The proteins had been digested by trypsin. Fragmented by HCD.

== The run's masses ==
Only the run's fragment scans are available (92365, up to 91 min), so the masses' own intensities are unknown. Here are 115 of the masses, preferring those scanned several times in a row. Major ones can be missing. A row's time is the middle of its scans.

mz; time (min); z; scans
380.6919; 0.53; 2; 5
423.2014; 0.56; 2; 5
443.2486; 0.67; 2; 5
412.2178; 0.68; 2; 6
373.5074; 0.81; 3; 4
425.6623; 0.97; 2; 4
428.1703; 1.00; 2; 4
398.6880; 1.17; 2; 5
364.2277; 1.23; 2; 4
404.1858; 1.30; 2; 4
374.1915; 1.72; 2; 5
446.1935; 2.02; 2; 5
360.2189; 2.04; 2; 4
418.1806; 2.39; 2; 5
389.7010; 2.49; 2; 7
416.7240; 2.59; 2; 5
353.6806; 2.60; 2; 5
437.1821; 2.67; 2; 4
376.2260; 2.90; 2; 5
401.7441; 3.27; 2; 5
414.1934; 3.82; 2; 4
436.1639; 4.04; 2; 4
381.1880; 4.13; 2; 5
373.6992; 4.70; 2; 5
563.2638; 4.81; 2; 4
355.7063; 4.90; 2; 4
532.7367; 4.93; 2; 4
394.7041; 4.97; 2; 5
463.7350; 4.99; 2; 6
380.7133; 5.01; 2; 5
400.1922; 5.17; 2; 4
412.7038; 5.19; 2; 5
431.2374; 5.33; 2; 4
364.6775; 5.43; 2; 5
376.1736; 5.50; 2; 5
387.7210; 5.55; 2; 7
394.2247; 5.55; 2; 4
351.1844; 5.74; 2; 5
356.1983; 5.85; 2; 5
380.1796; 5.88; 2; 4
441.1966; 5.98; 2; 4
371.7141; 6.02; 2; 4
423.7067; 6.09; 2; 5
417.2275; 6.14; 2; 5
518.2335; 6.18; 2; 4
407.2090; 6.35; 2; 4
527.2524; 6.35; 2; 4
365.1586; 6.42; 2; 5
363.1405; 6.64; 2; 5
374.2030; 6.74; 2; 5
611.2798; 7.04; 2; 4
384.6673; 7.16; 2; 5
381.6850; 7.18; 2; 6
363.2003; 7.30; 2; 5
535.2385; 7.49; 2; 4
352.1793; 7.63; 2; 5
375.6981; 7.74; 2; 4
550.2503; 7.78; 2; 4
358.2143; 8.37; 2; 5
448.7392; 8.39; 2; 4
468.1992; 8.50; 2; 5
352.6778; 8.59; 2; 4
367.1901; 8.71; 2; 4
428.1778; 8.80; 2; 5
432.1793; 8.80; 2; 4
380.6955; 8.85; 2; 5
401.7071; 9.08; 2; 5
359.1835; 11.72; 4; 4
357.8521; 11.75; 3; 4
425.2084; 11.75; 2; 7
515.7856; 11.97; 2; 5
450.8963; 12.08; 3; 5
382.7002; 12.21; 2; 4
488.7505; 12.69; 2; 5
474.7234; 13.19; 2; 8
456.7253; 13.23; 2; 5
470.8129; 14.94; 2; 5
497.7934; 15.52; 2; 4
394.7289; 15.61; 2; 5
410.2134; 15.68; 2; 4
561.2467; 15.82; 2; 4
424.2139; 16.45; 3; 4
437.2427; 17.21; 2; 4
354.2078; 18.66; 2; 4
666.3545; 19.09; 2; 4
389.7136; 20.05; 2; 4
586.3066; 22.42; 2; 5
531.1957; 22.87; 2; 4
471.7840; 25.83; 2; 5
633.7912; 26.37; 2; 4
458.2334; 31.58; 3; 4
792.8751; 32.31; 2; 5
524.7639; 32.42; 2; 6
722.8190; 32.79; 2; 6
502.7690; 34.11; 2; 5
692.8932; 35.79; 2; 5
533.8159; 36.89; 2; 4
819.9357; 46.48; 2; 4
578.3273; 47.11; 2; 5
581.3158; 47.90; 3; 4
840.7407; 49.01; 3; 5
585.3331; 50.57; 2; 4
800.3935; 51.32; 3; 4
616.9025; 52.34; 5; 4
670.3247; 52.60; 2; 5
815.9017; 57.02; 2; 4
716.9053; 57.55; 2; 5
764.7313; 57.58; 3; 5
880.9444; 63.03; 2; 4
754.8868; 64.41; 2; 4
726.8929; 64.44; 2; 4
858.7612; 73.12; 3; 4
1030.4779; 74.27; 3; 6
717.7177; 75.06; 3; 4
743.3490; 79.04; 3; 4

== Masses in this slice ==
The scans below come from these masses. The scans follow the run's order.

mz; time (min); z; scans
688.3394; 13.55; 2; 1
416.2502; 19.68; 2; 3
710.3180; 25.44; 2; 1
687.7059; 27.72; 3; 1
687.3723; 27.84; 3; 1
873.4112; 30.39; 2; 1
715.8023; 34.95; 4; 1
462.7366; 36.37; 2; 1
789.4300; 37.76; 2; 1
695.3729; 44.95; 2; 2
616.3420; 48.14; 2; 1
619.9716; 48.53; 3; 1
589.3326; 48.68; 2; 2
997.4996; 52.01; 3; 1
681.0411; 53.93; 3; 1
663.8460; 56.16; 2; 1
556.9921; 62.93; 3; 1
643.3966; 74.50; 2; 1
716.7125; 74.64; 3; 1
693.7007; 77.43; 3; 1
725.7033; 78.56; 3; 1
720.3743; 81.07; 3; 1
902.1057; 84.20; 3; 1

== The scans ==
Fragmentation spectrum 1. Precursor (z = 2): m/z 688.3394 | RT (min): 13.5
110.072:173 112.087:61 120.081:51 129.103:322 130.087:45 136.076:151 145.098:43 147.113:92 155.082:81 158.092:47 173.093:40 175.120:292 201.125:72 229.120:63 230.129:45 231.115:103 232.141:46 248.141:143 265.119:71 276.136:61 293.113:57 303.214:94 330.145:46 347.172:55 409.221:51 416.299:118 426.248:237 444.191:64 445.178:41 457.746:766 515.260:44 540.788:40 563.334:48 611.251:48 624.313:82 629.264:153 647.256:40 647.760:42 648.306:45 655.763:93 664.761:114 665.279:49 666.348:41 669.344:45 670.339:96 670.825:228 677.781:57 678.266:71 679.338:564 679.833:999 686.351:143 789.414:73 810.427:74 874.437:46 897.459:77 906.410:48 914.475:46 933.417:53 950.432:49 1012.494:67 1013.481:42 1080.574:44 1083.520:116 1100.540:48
Best match: QFADSGSTRPGPR
P(correct): 95%
Ion assignments: y1 at 175.120; y4 at 426.248; y9 at 914.475; y9^2+ at 457.746; y10^2+ at 515.260; y11 at 1100.540; y12^2+ at 624.313; b2 at 276.136; b3 at 347.172; b9 at 950.432; y1-NH3 at 158.092; y4-NH3 at 409.221; y8-NH3 at 810.427; y9-NH3 at 897.459; y10-NH3 at 1012.494; y11-NH3 at 1083.520; b3-NH3 at 330.145; b4-H2O at 444.191; b4-NH3 at 445.178; b9-NH3 at 933.417; a2 at 248.141; precursor-H2O^2+ at 679.338; precursor-NH3^2+ at 679.833; internal PG at 155.082; R-NH3 immonium at 112.087; F immonium at 120.081

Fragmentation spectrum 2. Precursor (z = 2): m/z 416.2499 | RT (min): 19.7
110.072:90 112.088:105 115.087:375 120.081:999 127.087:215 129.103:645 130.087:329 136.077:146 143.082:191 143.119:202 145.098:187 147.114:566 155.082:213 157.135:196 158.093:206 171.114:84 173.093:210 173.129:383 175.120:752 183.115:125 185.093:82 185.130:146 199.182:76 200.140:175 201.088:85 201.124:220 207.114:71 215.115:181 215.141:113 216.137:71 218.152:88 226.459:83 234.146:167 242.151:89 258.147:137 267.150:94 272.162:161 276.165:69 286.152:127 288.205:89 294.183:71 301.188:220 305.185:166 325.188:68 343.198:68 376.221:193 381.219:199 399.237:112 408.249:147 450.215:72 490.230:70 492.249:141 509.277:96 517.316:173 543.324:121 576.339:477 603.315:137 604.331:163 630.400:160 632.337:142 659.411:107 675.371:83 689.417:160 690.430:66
Best match: AAISIAASK
P(correct): 99%
Ion assignments: y1 at 147.114; y2 at 234.146; y3 at 305.185; y4 at 376.221; y6 at 576.339; y7 at 689.417; b2 at 143.082; b4 at 343.198; y1-H2O at 129.103; y1-NH3 at 130.087; y2-H2O at 216.137; b4-H2O at 325.188; a2 at 115.087; internal AIS at 272.162

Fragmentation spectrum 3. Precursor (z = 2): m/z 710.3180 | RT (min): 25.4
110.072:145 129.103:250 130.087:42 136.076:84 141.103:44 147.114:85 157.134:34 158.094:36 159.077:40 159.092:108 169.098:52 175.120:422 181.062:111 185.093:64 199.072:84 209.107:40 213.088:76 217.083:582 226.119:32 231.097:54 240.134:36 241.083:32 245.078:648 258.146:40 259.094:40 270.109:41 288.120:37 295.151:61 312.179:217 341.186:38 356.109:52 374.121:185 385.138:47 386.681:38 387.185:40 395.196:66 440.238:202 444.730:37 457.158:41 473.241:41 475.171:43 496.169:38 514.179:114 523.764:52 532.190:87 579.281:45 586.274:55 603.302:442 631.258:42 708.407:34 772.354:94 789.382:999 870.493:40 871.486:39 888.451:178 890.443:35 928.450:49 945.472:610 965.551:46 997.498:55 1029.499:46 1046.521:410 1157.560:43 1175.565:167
Best match: DEETGVWYQHR
P(correct): 99%
Ion assignments: y1 at 175.120; y2 at 312.179; y3 at 440.238; y4 at 603.302; y5 at 789.382; y5^2+ at 395.196; y6 at 888.451; y6^2+ at 444.730; y7 at 945.472; y7^2+ at 473.241; y8 at 1046.521; y8^2+ at 523.764; y9 at 1175.565; b2 at 245.078; b3 at 374.121; b4 at 475.171; b5 at 532.190; b6 at 631.258; y1-NH3 at 158.094; y2-NH3 at 295.151; y4-NH3 at 586.274; y5-NH3 at 772.354; y5-NH3^2+ at 386.681; y7-NH3 at 928.450; y8-NH3 at 1029.499; y9-H2O at 1157.560; y9-H2O^2+ at 579.281; b3-H2O at 356.109; b4-H2O at 457.158; b5-H2O at 514.179; a2 at 217.083; internal TG at 159.077; internal ET-H2O at 213.088; internal ET at 231.097; internal TGV-H2O at 240.134; internal EE-H2O at 241.083; internal TGV at 258.146; internal EE at 259.094; internal ETG-H2O at 270.109; internal ETG at 288.120; H immonium at 110.072; Y immonium at 136.076; W immonium at 159.092

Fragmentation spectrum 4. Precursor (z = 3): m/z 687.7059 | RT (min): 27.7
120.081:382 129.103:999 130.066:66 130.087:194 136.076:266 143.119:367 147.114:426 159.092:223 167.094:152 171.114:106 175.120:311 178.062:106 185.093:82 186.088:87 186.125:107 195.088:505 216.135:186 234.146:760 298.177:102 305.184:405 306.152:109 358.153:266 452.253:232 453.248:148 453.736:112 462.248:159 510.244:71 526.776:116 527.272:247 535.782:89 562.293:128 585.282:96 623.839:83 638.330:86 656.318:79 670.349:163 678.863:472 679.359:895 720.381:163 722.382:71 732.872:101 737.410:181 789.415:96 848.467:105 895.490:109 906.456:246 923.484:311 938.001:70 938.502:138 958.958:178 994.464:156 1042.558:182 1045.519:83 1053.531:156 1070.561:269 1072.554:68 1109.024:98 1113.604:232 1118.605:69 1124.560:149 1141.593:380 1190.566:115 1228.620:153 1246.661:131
Best match: GKPSIIVDKDDGLGKFDGAK isolated at M+1
P(correct): 75%
Ion assignments: y1 at 147.114; y7 at 722.382; y14^2+ at 732.872; y15^2+ at 789.415; y18^2+ at 938.001; b2 at 186.125; y1-H2O at 129.103; y1-NH3 at 130.087; F immonium at 120.081; y18^2+ isotope at 938.502

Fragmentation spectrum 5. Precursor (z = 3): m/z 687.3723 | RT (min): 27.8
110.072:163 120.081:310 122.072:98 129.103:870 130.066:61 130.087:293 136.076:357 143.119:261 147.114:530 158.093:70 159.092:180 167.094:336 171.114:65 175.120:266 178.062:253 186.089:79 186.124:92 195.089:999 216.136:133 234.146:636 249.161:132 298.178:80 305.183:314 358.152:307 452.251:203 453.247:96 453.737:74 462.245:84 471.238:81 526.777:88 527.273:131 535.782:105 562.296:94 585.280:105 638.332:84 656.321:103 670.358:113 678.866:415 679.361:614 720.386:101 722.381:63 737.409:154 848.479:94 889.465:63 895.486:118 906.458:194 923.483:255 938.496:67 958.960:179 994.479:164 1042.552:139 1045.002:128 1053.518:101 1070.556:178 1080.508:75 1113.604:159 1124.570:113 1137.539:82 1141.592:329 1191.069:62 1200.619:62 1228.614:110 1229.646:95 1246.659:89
Best match: GKPSIIVDKDDGLGKFDGAK
P(correct): 60%
Ion assignments: y1 at 147.114; y7 at 722.381; y17^2+ at 889.465; b2 at 186.124; y1-H2O at 129.103; y1-NH3 at 130.087; F immonium at 120.081
Apparently also in the isolation window: QGANRPLWFASK (2+, m/z 687.87): b2 at 186.089; y2 at 234.146; y3 at 305.183; y4 at 452.251; y5 at 638.332; b7 at 737.409; b8 at 923.483; b9 at 1070.556; b10 at 1141.592; b11 at 1228.614

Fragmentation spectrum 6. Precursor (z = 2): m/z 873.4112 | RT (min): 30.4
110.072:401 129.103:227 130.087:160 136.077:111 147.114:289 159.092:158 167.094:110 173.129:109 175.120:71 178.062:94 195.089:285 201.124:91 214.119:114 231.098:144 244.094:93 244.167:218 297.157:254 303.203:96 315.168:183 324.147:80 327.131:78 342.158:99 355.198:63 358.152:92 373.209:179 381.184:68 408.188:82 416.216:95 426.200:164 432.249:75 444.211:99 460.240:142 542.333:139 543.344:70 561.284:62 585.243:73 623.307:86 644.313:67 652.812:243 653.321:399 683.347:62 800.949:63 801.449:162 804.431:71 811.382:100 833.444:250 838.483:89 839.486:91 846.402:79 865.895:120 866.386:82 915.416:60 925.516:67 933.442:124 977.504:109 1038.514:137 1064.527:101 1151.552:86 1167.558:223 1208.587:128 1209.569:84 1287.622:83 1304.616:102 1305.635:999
Best match: FGHNEIDEPSFTQPK
P(correct): 90%
Ion assignments: y1 at 147.114; y2 at 244.167; y7 at 804.431; b3 at 342.158; b5 at 585.243; y1-H2O at 129.103; y1-NH3 at 130.087; y3-NH3 at 355.198; b3-H2O at 324.147; H immonium at 110.072

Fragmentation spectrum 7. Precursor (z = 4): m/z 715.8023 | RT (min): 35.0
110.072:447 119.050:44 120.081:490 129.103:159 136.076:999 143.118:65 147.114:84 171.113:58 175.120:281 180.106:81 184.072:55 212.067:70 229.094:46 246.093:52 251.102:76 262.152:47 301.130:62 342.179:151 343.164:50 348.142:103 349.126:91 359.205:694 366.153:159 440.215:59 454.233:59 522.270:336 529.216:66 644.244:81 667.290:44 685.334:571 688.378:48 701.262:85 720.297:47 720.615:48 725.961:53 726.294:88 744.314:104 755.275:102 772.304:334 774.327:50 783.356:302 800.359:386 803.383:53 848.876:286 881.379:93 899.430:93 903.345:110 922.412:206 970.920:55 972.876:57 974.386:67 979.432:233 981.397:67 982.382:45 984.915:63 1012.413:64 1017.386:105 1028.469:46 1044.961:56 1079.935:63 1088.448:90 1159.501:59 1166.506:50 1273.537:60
Best match: NNHYDGAMNFMHRDEEVDYYPSR
P(correct): 99%
Ion assignments: y1 at 175.120; y2 at 262.152; y3 at 359.205; y3^2+ at 180.106; y4 at 522.270; y5 at 685.334; y6 at 800.359; y7 at 899.430; y8 at 1028.469; y12^2+ at 783.356; y13^2+ at 848.876; y14^2+ at 922.412; y15^2+ at 979.432; y16^2+ at 1044.961; y19^2+ at 1166.506; b2 at 229.094; b3 at 366.153; b4 at 529.216; b5 at 644.244; b6 at 701.262; b7 at 772.304; b8 at 903.345; b9 at 1017.386; b16^2+ at 981.397; b18^2+ at 1088.448; b18^3+ at 725.961; y3-NH3 at 342.179; y15-NH3^2+ at 970.920; b2-NH3 at 212.067; b3-H2O at 348.142; b3-NH3 at 349.126; b7-NH3 at 755.275; b16-NH3^2+ at 972.876; b18-NH3^2+ at 1079.935; a7 at 744.314; internal MN at 246.093; internal HY at 301.130; H immonium at 110.072; F immonium at 120.081; Y immonium at 136.076; b18^3+ isotope at 726.294

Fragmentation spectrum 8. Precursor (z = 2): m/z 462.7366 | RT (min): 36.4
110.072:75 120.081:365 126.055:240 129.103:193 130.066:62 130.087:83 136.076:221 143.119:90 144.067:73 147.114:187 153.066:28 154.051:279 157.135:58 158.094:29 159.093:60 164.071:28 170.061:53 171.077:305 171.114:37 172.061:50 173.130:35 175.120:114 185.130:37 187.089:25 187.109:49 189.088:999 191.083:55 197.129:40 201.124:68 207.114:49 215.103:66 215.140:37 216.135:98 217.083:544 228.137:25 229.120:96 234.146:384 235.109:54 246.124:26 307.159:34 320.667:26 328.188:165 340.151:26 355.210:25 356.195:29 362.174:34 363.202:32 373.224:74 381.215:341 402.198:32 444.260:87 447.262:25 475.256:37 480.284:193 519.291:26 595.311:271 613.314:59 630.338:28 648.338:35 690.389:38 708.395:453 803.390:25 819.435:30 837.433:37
Best match: SELDVFSK
P(correct): 99%
Ion assignments: y1 at 147.114; y2 at 234.146; y3 at 381.215; y4 at 480.284; y5 at 595.311; y6 at 708.395; y7 at 837.433; b2 at 217.083; y1-H2O at 129.103; y1-NH3 at 130.087; y2-H2O at 216.135; y3-H2O at 363.202; y6-H2O at 690.389; y7-H2O at 819.435; a2 at 189.088; internal DV-CO at 187.109; internal LD-CO at 201.124; internal FS-CO at 207.114; internal DV at 215.103; internal LD at 229.120; internal FS at 235.109; internal LDV at 328.188; internal DVF at 362.174; internal LDVF at 475.256; F immonium at 120.081

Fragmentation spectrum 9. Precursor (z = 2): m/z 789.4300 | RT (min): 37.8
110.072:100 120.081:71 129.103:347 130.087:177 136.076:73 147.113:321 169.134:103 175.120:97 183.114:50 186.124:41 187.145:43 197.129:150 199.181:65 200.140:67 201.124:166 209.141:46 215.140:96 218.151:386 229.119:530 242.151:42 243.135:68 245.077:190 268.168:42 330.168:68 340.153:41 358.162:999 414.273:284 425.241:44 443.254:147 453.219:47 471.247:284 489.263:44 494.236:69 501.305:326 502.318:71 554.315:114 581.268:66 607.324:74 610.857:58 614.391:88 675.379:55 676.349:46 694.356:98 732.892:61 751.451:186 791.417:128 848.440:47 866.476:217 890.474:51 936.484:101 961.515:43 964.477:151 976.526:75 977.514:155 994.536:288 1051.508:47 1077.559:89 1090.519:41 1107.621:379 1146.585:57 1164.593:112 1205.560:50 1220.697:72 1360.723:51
Best match: IDEIIQDHISPVAK
P(correct): 99%
Ion assignments: y1 at 147.113; y2 at 218.151; y4 at 414.273; y5 at 501.305; y6 at 614.391; y7 at 751.451; y8 at 866.476; y9 at 994.536; y10 at 1107.621; y10^2+ at 554.315; y11 at 1220.697; y11^2+ at 610.857; y12^2+ at 675.379; y13^2+ at 732.892; b2 at 229.119; b3 at 358.162; b4 at 471.247; b8 at 964.477; b9 at 1077.559; b10 at 1164.593; b12 at 1360.723; y1-H2O at 129.103; y1-NH3 at 130.087; y2-H2O at 200.140; y9-H2O at 976.526; y9-NH3 at 977.514; y9-NH3^2+ at 489.263; b3-H2O at 340.153; b10-H2O at 1146.585; a2 at 201.124; a3 at 330.168; a4 at 443.254; a8 at 936.484; internal PV-CO at 169.134; internal PV at 197.129; internal EI-CO at 215.140; internal IQ at 242.151; internal EI at 243.135; internal DE at 245.077; internal PVA at 268.168; internal IQDH at 494.236; H immonium at 110.072

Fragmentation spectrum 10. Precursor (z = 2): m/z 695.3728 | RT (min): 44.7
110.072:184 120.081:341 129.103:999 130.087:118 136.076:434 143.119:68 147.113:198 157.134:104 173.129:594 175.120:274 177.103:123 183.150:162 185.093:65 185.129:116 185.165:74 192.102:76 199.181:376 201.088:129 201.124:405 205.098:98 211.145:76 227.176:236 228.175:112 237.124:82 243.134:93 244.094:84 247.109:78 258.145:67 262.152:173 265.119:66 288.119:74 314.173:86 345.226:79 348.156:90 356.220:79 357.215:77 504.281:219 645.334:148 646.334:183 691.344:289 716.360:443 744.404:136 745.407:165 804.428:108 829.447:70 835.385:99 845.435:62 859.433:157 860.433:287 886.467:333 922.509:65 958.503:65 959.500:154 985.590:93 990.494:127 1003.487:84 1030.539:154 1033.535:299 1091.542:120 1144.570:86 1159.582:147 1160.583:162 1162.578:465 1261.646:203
Best match: KVEFGLPDLESR
P(correct): 99%
Ion assignments: y1 at 175.120; y2 at 262.152; y6 at 716.360; y7 at 829.447; y9 at 1033.535; y10 at 1162.578; y11 at 1261.646; b3 at 357.215; b4 at 504.281; b8 at 886.467; y10-H2O at 1144.570; b2-NH3 at 211.145; F immonium at 120.081

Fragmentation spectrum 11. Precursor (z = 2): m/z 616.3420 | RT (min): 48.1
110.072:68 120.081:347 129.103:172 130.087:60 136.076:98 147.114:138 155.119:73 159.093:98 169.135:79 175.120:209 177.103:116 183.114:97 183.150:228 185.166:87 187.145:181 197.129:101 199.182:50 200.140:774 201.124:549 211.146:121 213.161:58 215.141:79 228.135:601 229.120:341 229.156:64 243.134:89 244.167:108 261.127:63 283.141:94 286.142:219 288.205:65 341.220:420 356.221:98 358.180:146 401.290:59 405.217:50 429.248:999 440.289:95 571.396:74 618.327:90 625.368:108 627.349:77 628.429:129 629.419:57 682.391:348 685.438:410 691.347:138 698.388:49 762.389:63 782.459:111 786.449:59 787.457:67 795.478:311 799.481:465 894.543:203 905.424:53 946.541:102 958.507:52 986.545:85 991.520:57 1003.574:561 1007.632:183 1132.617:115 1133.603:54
Best match: VEGFNGGGLLIR
P(correct): 99%
Ion assignments: y1 at 175.120; y2 at 288.205; y3 at 401.290; y5 at 571.396; y7 at 685.438; y8 at 799.481; y10 at 1003.574; y11 at 1132.617; b2 at 229.120; b3 at 286.142; y8-NH3 at 782.459; y10-NH3 at 986.545; a2 at 201.124; internal GGL at 228.135; internal GGLL at 341.220; F immonium at 120.081

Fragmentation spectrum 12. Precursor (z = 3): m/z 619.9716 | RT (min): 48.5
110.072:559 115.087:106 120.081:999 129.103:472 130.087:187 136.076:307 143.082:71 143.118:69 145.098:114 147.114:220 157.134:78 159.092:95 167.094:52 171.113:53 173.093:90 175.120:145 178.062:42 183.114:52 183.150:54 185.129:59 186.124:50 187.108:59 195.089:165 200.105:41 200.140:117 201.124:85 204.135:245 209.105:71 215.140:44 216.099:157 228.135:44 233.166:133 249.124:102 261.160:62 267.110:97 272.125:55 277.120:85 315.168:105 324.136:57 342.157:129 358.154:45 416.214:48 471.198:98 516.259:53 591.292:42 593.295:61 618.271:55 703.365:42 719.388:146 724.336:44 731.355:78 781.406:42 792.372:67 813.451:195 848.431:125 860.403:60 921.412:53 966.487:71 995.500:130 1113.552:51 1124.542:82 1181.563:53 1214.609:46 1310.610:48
Best match: AAGVDVMTFGQYMRPSK
P(correct): 90%
Ion assignments: y1 at 147.114; y6 at 781.406; y8 at 966.487; y9 at 1113.552; y10 at 1214.609; b2 at 143.082; b3 at 200.105; y1-H2O at 129.103; y1-NH3 at 130.087; a2 at 115.087; internal AGV at 228.135; internal GVD at 272.125; F immonium at 120.081; Y immonium at 136.076

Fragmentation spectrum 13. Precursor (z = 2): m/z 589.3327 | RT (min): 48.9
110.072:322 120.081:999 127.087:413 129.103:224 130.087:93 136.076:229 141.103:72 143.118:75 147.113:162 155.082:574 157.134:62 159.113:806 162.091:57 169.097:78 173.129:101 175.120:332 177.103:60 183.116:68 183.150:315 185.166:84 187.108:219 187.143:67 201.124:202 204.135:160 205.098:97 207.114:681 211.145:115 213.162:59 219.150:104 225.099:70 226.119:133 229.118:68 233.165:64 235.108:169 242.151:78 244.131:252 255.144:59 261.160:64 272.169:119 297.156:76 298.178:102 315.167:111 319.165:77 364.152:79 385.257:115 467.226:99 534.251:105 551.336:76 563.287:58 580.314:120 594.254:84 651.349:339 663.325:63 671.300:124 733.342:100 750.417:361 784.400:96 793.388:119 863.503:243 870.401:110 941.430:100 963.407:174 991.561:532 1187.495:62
Best match: SVGALVALYER
P(correct): 99%
Ion assignments: y1 at 175.120; y3 at 467.226; y4 at 580.314; y5 at 651.349; y6 at 750.417; y7 at 863.503; y9 at 991.561; b2 at 187.108; b3 at 244.131; b4 at 315.167; y4-NH3 at 563.287; b2-H2O at 169.097; b3-H2O at 226.119; b4-H2O at 297.156; a2 at 159.113; internal GAL at 242.151; Y immonium at 136.076

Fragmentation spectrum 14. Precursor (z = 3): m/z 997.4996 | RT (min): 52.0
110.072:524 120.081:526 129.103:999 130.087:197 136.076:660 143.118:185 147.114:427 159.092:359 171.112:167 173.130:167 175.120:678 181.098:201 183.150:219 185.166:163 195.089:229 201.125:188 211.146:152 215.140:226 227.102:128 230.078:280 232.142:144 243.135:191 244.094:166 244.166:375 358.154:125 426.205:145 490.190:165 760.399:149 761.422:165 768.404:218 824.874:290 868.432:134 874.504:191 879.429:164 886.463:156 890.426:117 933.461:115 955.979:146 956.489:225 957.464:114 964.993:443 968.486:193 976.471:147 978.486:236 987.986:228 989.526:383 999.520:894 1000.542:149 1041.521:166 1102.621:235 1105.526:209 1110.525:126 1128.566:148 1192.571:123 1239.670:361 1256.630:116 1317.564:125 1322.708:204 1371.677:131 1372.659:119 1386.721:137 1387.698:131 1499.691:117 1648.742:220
Best match: LETPHSLKPTEDASLDQELDIDGELPK
P(correct): 90%
Ion assignments: y1 at 147.114; y2 at 244.166; y8 at 886.463; y9 at 999.520; y10 at 1128.566; y11 at 1256.630; y12 at 1371.677; y16^2+ at 879.429; b2 at 243.135; b20^2+ at 1110.525; y1-H2O at 129.103; y1-NH3 at 130.087; y8-H2O at 868.432; b7-H2O at 760.399; b18-NH3^2+ at 987.986; a2 at 215.140; H immonium at 110.072

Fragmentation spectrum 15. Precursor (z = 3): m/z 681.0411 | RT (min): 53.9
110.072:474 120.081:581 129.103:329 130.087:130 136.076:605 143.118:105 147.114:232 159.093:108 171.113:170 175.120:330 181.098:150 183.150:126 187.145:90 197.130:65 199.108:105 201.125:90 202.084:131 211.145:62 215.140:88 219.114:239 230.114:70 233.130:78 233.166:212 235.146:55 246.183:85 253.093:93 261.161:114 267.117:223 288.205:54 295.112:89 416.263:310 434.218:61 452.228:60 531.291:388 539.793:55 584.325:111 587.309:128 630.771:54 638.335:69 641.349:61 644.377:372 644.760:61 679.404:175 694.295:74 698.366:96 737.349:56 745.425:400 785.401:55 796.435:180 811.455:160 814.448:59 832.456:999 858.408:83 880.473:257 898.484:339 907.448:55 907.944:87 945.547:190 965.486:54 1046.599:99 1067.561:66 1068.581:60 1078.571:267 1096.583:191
Best match: IFSVHGGLSPTISTLDQIR
P(correct): 99%
Ion assignments: y1 at 175.120; y2 at 288.205; y3 at 416.263; y4 at 531.291; y5 at 644.377; y6 at 745.425; y7 at 832.456; y8 at 945.547; y9 at 1046.599; b2 at 261.161; b5 at 584.325; b6 at 641.349; b7 at 698.366; b8 at 811.455; b9 at 898.484; b11 at 1096.583; y7-H2O at 814.448; b9-H2O at 880.473; b11-H2O at 1078.571; b11-H2O^2+ at 539.793; a2 at 233.166; internal GL-CO at 143.118; internal GL at 171.113; internal PT-H2O at 181.098; internal TI-CO at 187.145; internal TI-H2O at 197.130; internal PT at 199.108; internal LS at 201.125; internal TI at 215.140; H immonium at 110.072; F immonium at 120.081

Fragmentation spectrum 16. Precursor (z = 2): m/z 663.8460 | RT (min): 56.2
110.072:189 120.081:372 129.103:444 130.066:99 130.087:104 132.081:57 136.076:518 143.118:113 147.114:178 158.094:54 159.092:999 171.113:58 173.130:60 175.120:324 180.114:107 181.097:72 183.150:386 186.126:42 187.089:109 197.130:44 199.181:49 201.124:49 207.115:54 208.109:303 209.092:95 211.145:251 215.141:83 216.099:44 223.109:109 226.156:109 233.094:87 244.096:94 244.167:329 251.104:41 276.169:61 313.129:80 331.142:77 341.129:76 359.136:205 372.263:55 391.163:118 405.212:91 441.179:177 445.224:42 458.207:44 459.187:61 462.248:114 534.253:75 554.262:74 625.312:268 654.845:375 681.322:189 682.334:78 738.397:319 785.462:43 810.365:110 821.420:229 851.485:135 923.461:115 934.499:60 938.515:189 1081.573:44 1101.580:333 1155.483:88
Best match: QPYSLLYWTR
P(correct): 99%
Ion assignments: y1 at 175.120; y2 at 276.169; y3 at 462.248; y4 at 625.312; y5 at 738.397; y6 at 851.485; y7 at 938.515; y8 at 1101.580; y1-NH3 at 158.094; y3-NH3 at 445.224; b2-H2O at 208.109; b2-NH3 at 209.092; b4-H2O at 458.207; b4-NH3 at 459.187; precursor-H2O^2+ at 654.845; internal SL-CO at 173.130; internal SL at 201.124; internal YS-CO at 223.109; internal YS-H2O at 233.094; internal YS at 251.104; Y immonium at 136.076; W immonium at 159.092

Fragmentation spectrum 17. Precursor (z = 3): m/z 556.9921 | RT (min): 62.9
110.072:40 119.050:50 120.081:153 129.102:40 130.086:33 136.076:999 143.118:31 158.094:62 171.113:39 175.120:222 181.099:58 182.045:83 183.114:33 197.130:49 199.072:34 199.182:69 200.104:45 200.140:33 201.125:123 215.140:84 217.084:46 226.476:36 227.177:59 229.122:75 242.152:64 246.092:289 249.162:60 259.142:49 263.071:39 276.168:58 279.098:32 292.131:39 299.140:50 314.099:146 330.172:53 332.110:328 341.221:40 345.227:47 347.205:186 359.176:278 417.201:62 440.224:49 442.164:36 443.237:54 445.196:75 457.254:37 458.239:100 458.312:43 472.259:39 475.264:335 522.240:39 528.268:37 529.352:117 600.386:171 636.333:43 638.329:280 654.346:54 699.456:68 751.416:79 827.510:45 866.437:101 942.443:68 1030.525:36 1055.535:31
Best match: LGGETLTVAQVAAIAVR
P(correct): 90%
Ion assignments: y1 at 175.120; y3 at 345.227; y4 at 458.312; y5 at 529.352; y6 at 600.386; y7 at 699.456; y8 at 827.510; b2 at 171.113; y1-NH3 at 158.094; b7-H2O at 654.346; a2 at 143.118; a3 at 200.140

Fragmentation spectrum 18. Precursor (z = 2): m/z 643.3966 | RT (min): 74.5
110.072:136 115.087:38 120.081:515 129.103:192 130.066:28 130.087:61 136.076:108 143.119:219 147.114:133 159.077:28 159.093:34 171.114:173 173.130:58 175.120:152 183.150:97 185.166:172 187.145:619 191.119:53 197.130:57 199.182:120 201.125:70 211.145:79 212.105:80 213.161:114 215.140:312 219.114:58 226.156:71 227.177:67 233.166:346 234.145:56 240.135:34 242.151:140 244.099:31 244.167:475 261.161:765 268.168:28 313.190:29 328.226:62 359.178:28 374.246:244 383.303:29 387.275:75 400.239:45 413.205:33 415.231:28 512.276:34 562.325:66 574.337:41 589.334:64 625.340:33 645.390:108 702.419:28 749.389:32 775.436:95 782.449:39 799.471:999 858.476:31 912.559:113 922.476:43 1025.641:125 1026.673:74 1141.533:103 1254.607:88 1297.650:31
Best match: IFLIPISDVIR
P(correct): 99%
Ion assignments: y1 at 175.120; y3 at 387.275; y5 at 589.334; y6 at 702.419; y7 at 799.471; y7^2+ at 400.239; y8 at 912.559; y9 at 1025.641; b2 at 261.161; b3 at 374.246; y7-NH3 at 782.449; a2 at 233.166; internal IS-CO at 173.130; internal IP-CO at 183.150; internal VI-CO at 185.166; internal LI-CO at 199.182; internal IS at 201.125; internal IP at 211.145; internal VI at 213.161; internal LI at 227.177; internal PISD at 413.205; internal PISDV at 512.276; F immonium at 120.081

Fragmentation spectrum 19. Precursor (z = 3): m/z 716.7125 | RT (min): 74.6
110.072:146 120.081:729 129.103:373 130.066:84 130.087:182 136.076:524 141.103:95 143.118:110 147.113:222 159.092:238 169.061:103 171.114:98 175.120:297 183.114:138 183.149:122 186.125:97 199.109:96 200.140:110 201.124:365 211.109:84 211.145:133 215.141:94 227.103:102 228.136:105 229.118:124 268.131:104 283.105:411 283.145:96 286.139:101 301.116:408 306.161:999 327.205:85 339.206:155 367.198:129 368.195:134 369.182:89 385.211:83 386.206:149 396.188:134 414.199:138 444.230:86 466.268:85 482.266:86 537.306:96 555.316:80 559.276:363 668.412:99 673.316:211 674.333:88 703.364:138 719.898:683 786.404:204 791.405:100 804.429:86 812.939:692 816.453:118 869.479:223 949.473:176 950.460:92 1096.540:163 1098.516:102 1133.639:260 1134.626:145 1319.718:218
Best match: EVGVVAIPTSVFYLNPEEGK
P(correct): 99%
Ion assignments: y1 at 147.113; y5 at 559.276; y6 at 673.316; y7 at 786.404; y8 at 949.473; y9 at 1096.540; b2 at 229.118; b3 at 286.139; b4 at 385.211; b6 at 555.316; y1-H2O at 129.103; y1-NH3 at 130.087; y2-H2O at 186.125; b2-H2O at 211.109; b3-H2O at 268.131; b4-H2O at 367.198; b5-H2O at 466.268; b6-H2O at 537.306; a2 at 201.124; internal GVVA at 327.205; F immonium at 120.081; Y immonium at 136.076

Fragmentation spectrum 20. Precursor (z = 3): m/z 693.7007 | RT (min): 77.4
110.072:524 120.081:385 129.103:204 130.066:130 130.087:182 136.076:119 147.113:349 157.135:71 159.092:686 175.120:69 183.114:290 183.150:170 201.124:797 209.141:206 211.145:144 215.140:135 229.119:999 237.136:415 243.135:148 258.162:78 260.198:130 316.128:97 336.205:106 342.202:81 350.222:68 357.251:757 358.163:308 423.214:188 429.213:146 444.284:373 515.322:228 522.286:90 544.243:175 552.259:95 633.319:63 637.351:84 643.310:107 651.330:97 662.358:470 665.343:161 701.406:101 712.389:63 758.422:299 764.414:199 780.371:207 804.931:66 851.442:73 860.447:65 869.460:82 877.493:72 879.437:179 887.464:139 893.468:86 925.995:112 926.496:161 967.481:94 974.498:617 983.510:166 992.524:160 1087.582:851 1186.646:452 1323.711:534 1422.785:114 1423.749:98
Best match: IDLEWVHVISEGWASPLK
P(correct): 70%
Alternative assignments: IDLEWVHVLSEGWASPLK, probability 30%
Ion assignments under the best match: y1 at 147.113; y2 at 260.198; y3 at 357.251; y4 at 444.284; y5 at 515.322; y5^2+ at 258.162; y6 at 701.406; y7 at 758.422; y8 at 887.464; y9 at 974.498; y10 at 1087.582; y11 at 1186.646; y12 at 1323.711; y12^2+ at 662.358; y13 at 1422.785; y14^2+ at 804.931; y15^2+ at 869.460; y16^2+ at 925.995; y17^2+ at 983.510; b2 at 229.119; b3 at 342.202; b8 at 992.524; y1-H2O at 129.103; y1-NH3 at 130.087; y15-H2O^2+ at 860.447; a2 at 201.124; internal PL-CO at 183.150; internal VH-CO at 209.141; internal PL at 211.145; internal LE-CO at 215.140; internal VH at 237.136; internal LE at 243.135; internal EW at 316.128; internal VHV at 336.205; internal HVI at 350.222; internal DLE at 358.163; internal WVH at 423.214; internal LEW at 429.213; internal WVHV at 522.286; internal DLEW at 544.243; internal EWVH at 552.259; H immonium at 110.072; W immonium at 159.092; y16^2+ isotope at 926.496

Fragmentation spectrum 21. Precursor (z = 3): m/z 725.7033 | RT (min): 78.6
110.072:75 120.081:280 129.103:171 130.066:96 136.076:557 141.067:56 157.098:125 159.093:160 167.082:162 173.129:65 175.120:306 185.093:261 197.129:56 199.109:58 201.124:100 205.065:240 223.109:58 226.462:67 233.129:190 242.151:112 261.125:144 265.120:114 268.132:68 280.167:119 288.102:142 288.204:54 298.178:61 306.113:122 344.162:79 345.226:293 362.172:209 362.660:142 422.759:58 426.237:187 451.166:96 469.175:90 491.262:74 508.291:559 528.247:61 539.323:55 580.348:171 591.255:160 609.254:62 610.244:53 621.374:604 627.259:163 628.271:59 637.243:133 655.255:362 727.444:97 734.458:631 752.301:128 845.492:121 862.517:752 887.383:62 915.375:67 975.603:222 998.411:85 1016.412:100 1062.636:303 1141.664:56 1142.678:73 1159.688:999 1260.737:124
Best match: M(ox)GTYWPYTPSIQLLYGLR
P(correct): 99%
Ion assignments: y1 at 175.120; y2 at 288.204; y3 at 345.226; y4 at 508.291; y5 at 621.374; y6 at 734.458; y7 at 862.517; y8 at 975.603; y9 at 1062.636; y10 at 1159.688; y10^2+ at 580.348; y11 at 1260.737; b2 at 205.065; b3 at 306.113; b4 at 469.175; b5 at 655.255; b7 at 915.375; y4-NH3 at 491.262; y7-NH3 at 845.492; b2-CH4SO at 141.067; b3-H2O at 288.102; b4-H2O at 451.166; b5-CH4SO at 591.255; b5-H2O at 637.243; b8-H2O at 998.411; a5 at 627.259; a7 at 887.383; internal PS-CO at 157.098; internal PS-H2O at 167.082; internal SI-CO at 173.129; internal PS at 185.093; internal TP at 199.109; internal SI at 201.124; internal PY-CO at 233.129; internal IQ at 242.151; internal PY at 261.125; internal TY at 265.120; internal PSI-H2O at 280.167; internal PSI at 298.178; internal PYT-H2O at 344.162; internal PYT at 362.172; internal PSIQ at 426.237; internal PSIQL at 539.323; Y immonium at 136.076; W immonium at 159.093

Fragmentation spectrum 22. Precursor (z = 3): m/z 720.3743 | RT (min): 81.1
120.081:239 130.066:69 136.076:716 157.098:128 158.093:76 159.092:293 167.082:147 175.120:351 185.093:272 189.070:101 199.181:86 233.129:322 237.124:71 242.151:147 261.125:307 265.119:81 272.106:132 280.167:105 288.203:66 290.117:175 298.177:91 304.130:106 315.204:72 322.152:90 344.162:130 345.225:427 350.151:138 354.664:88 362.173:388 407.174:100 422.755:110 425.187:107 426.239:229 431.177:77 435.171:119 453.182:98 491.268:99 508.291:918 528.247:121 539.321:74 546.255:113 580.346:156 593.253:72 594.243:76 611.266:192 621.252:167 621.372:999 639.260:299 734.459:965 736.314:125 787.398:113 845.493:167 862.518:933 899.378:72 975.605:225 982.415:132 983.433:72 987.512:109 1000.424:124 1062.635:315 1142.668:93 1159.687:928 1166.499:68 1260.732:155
Against scan 21, the neutral mass is about 15.99 Da lighter. Shared peaks include that scan's y5, y6, y7, y8, y9, y10, y10^2+ and y11. Moved by the same mass: scan 21's b4 to 453.182, b5 to 639.260, b7 to 899.378.
Best match: MGTYWPYTPSIQLLYGLR
P(correct): 99%
Ion assignments: y1 at 175.120; y2 at 288.203; y3 at 345.225; y4 at 508.291; y5 at 621.372; y6 at 734.459; y7 at 862.518; y8 at 975.605; y9 at 1062.635; y10 at 1159.687; y10^2+ at 580.346; y11 at 1260.732; b2 at 189.070; b3 at 290.117; b4 at 453.182; b5 at 639.260; b6 at 736.314; b7 at 899.378; b8 at 1000.424; y1-NH3 at 158.093; y4-NH3 at 491.268; y7-NH3 at 845.493; y10-NH3 at 1142.668; b3-H2O at 272.106; b4-H2O at 435.171; b5-H2O at 621.252; b8-H2O at 982.415; b10-H2O at 1166.499; a4 at 425.187; a5 at 611.266; internal PS-CO at 157.098; internal PS-H2O at 167.082; internal PS at 185.093; internal PY-CO at 233.129; internal TY-CO at 237.124; internal IQ at 242.151; internal PY at 261.125; internal TY at 265.119; internal PSI-H2O at 280.167; internal PSI at 298.177; internal PYT-H2O at 344.162; internal YW at 350.151; internal PYT at 362.173; internal PSIQ at 426.239; internal PSIQL at 539.321; internal PYTPS at 546.255; Y immonium at 136.076; W immonium at 159.092

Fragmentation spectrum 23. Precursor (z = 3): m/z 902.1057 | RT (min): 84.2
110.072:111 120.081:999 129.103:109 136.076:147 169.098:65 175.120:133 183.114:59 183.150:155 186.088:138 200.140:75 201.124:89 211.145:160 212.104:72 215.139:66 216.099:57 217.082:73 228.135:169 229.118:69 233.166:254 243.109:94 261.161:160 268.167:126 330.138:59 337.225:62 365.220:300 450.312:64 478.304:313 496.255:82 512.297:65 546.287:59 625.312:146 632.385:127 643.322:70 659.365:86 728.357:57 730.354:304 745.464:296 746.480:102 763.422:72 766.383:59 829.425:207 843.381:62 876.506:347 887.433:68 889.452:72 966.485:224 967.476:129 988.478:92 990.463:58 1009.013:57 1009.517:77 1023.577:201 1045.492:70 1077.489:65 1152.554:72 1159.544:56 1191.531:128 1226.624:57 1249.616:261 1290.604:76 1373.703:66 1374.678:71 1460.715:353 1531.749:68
Best match: LFSPTTYFVEEVVNSFDESDLHK isolated at M+1
P(correct): 90%
Ion assignments: y6 at 728.357; y7 at 843.381; y8 at 990.463; y9 at 1077.489; y10 at 1191.531; y11 at 1290.604; b2 at 261.161; b5 at 546.287; y1-H2O at 129.103; a2 at 233.166; H immonium at 110.072; F immonium at 120.081; Y immonium at 136.076

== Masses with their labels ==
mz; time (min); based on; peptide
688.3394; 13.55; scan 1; QFADSGSTRPGPR
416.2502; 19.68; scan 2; AAISIAASK
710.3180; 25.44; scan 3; DEETGVWYQHR
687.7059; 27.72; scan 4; GKPSIIVDKDDGLGKFDGAK isolated at M+1 (uncertain)
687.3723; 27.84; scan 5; GKPSIIVDKDDGLGKFDGAK (uncertain)
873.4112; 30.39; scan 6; FGHNEIDEPSFTQPK
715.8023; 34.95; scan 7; NNHYDGAMNFMHRDEEVDYYPSR
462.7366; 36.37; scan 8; SELDVFSK
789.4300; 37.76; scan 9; IDEIIQDHISPVAK
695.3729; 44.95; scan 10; KVEFGLPDLESR
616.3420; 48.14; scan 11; VEGFNGGGLLIR
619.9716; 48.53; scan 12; AAGVDVMTFGQYMRPSK
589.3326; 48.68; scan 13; SVGALVALYER
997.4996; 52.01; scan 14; LETPHSLKPTEDASLDQELDIDGELPK
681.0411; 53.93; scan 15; IFSVHGGLSPTISTLDQIR
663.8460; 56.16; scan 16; QPYSLLYWTR
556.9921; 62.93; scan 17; LGGETLTVAQVAAIAVR
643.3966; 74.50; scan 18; IFLIPISDVIR
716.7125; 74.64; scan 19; EVGVVAIPTSVFYLNPEEGK
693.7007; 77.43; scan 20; IDLEWVHVISEGWASPLK (I or L uncertain)
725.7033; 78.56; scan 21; M(ox)GTYWPYTPSIQLLYGLR
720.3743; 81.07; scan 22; MGTYWPYTPSIQLLYGLR
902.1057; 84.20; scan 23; LFSPTTYFVEEVVNSFDESDLHK isolated at M+1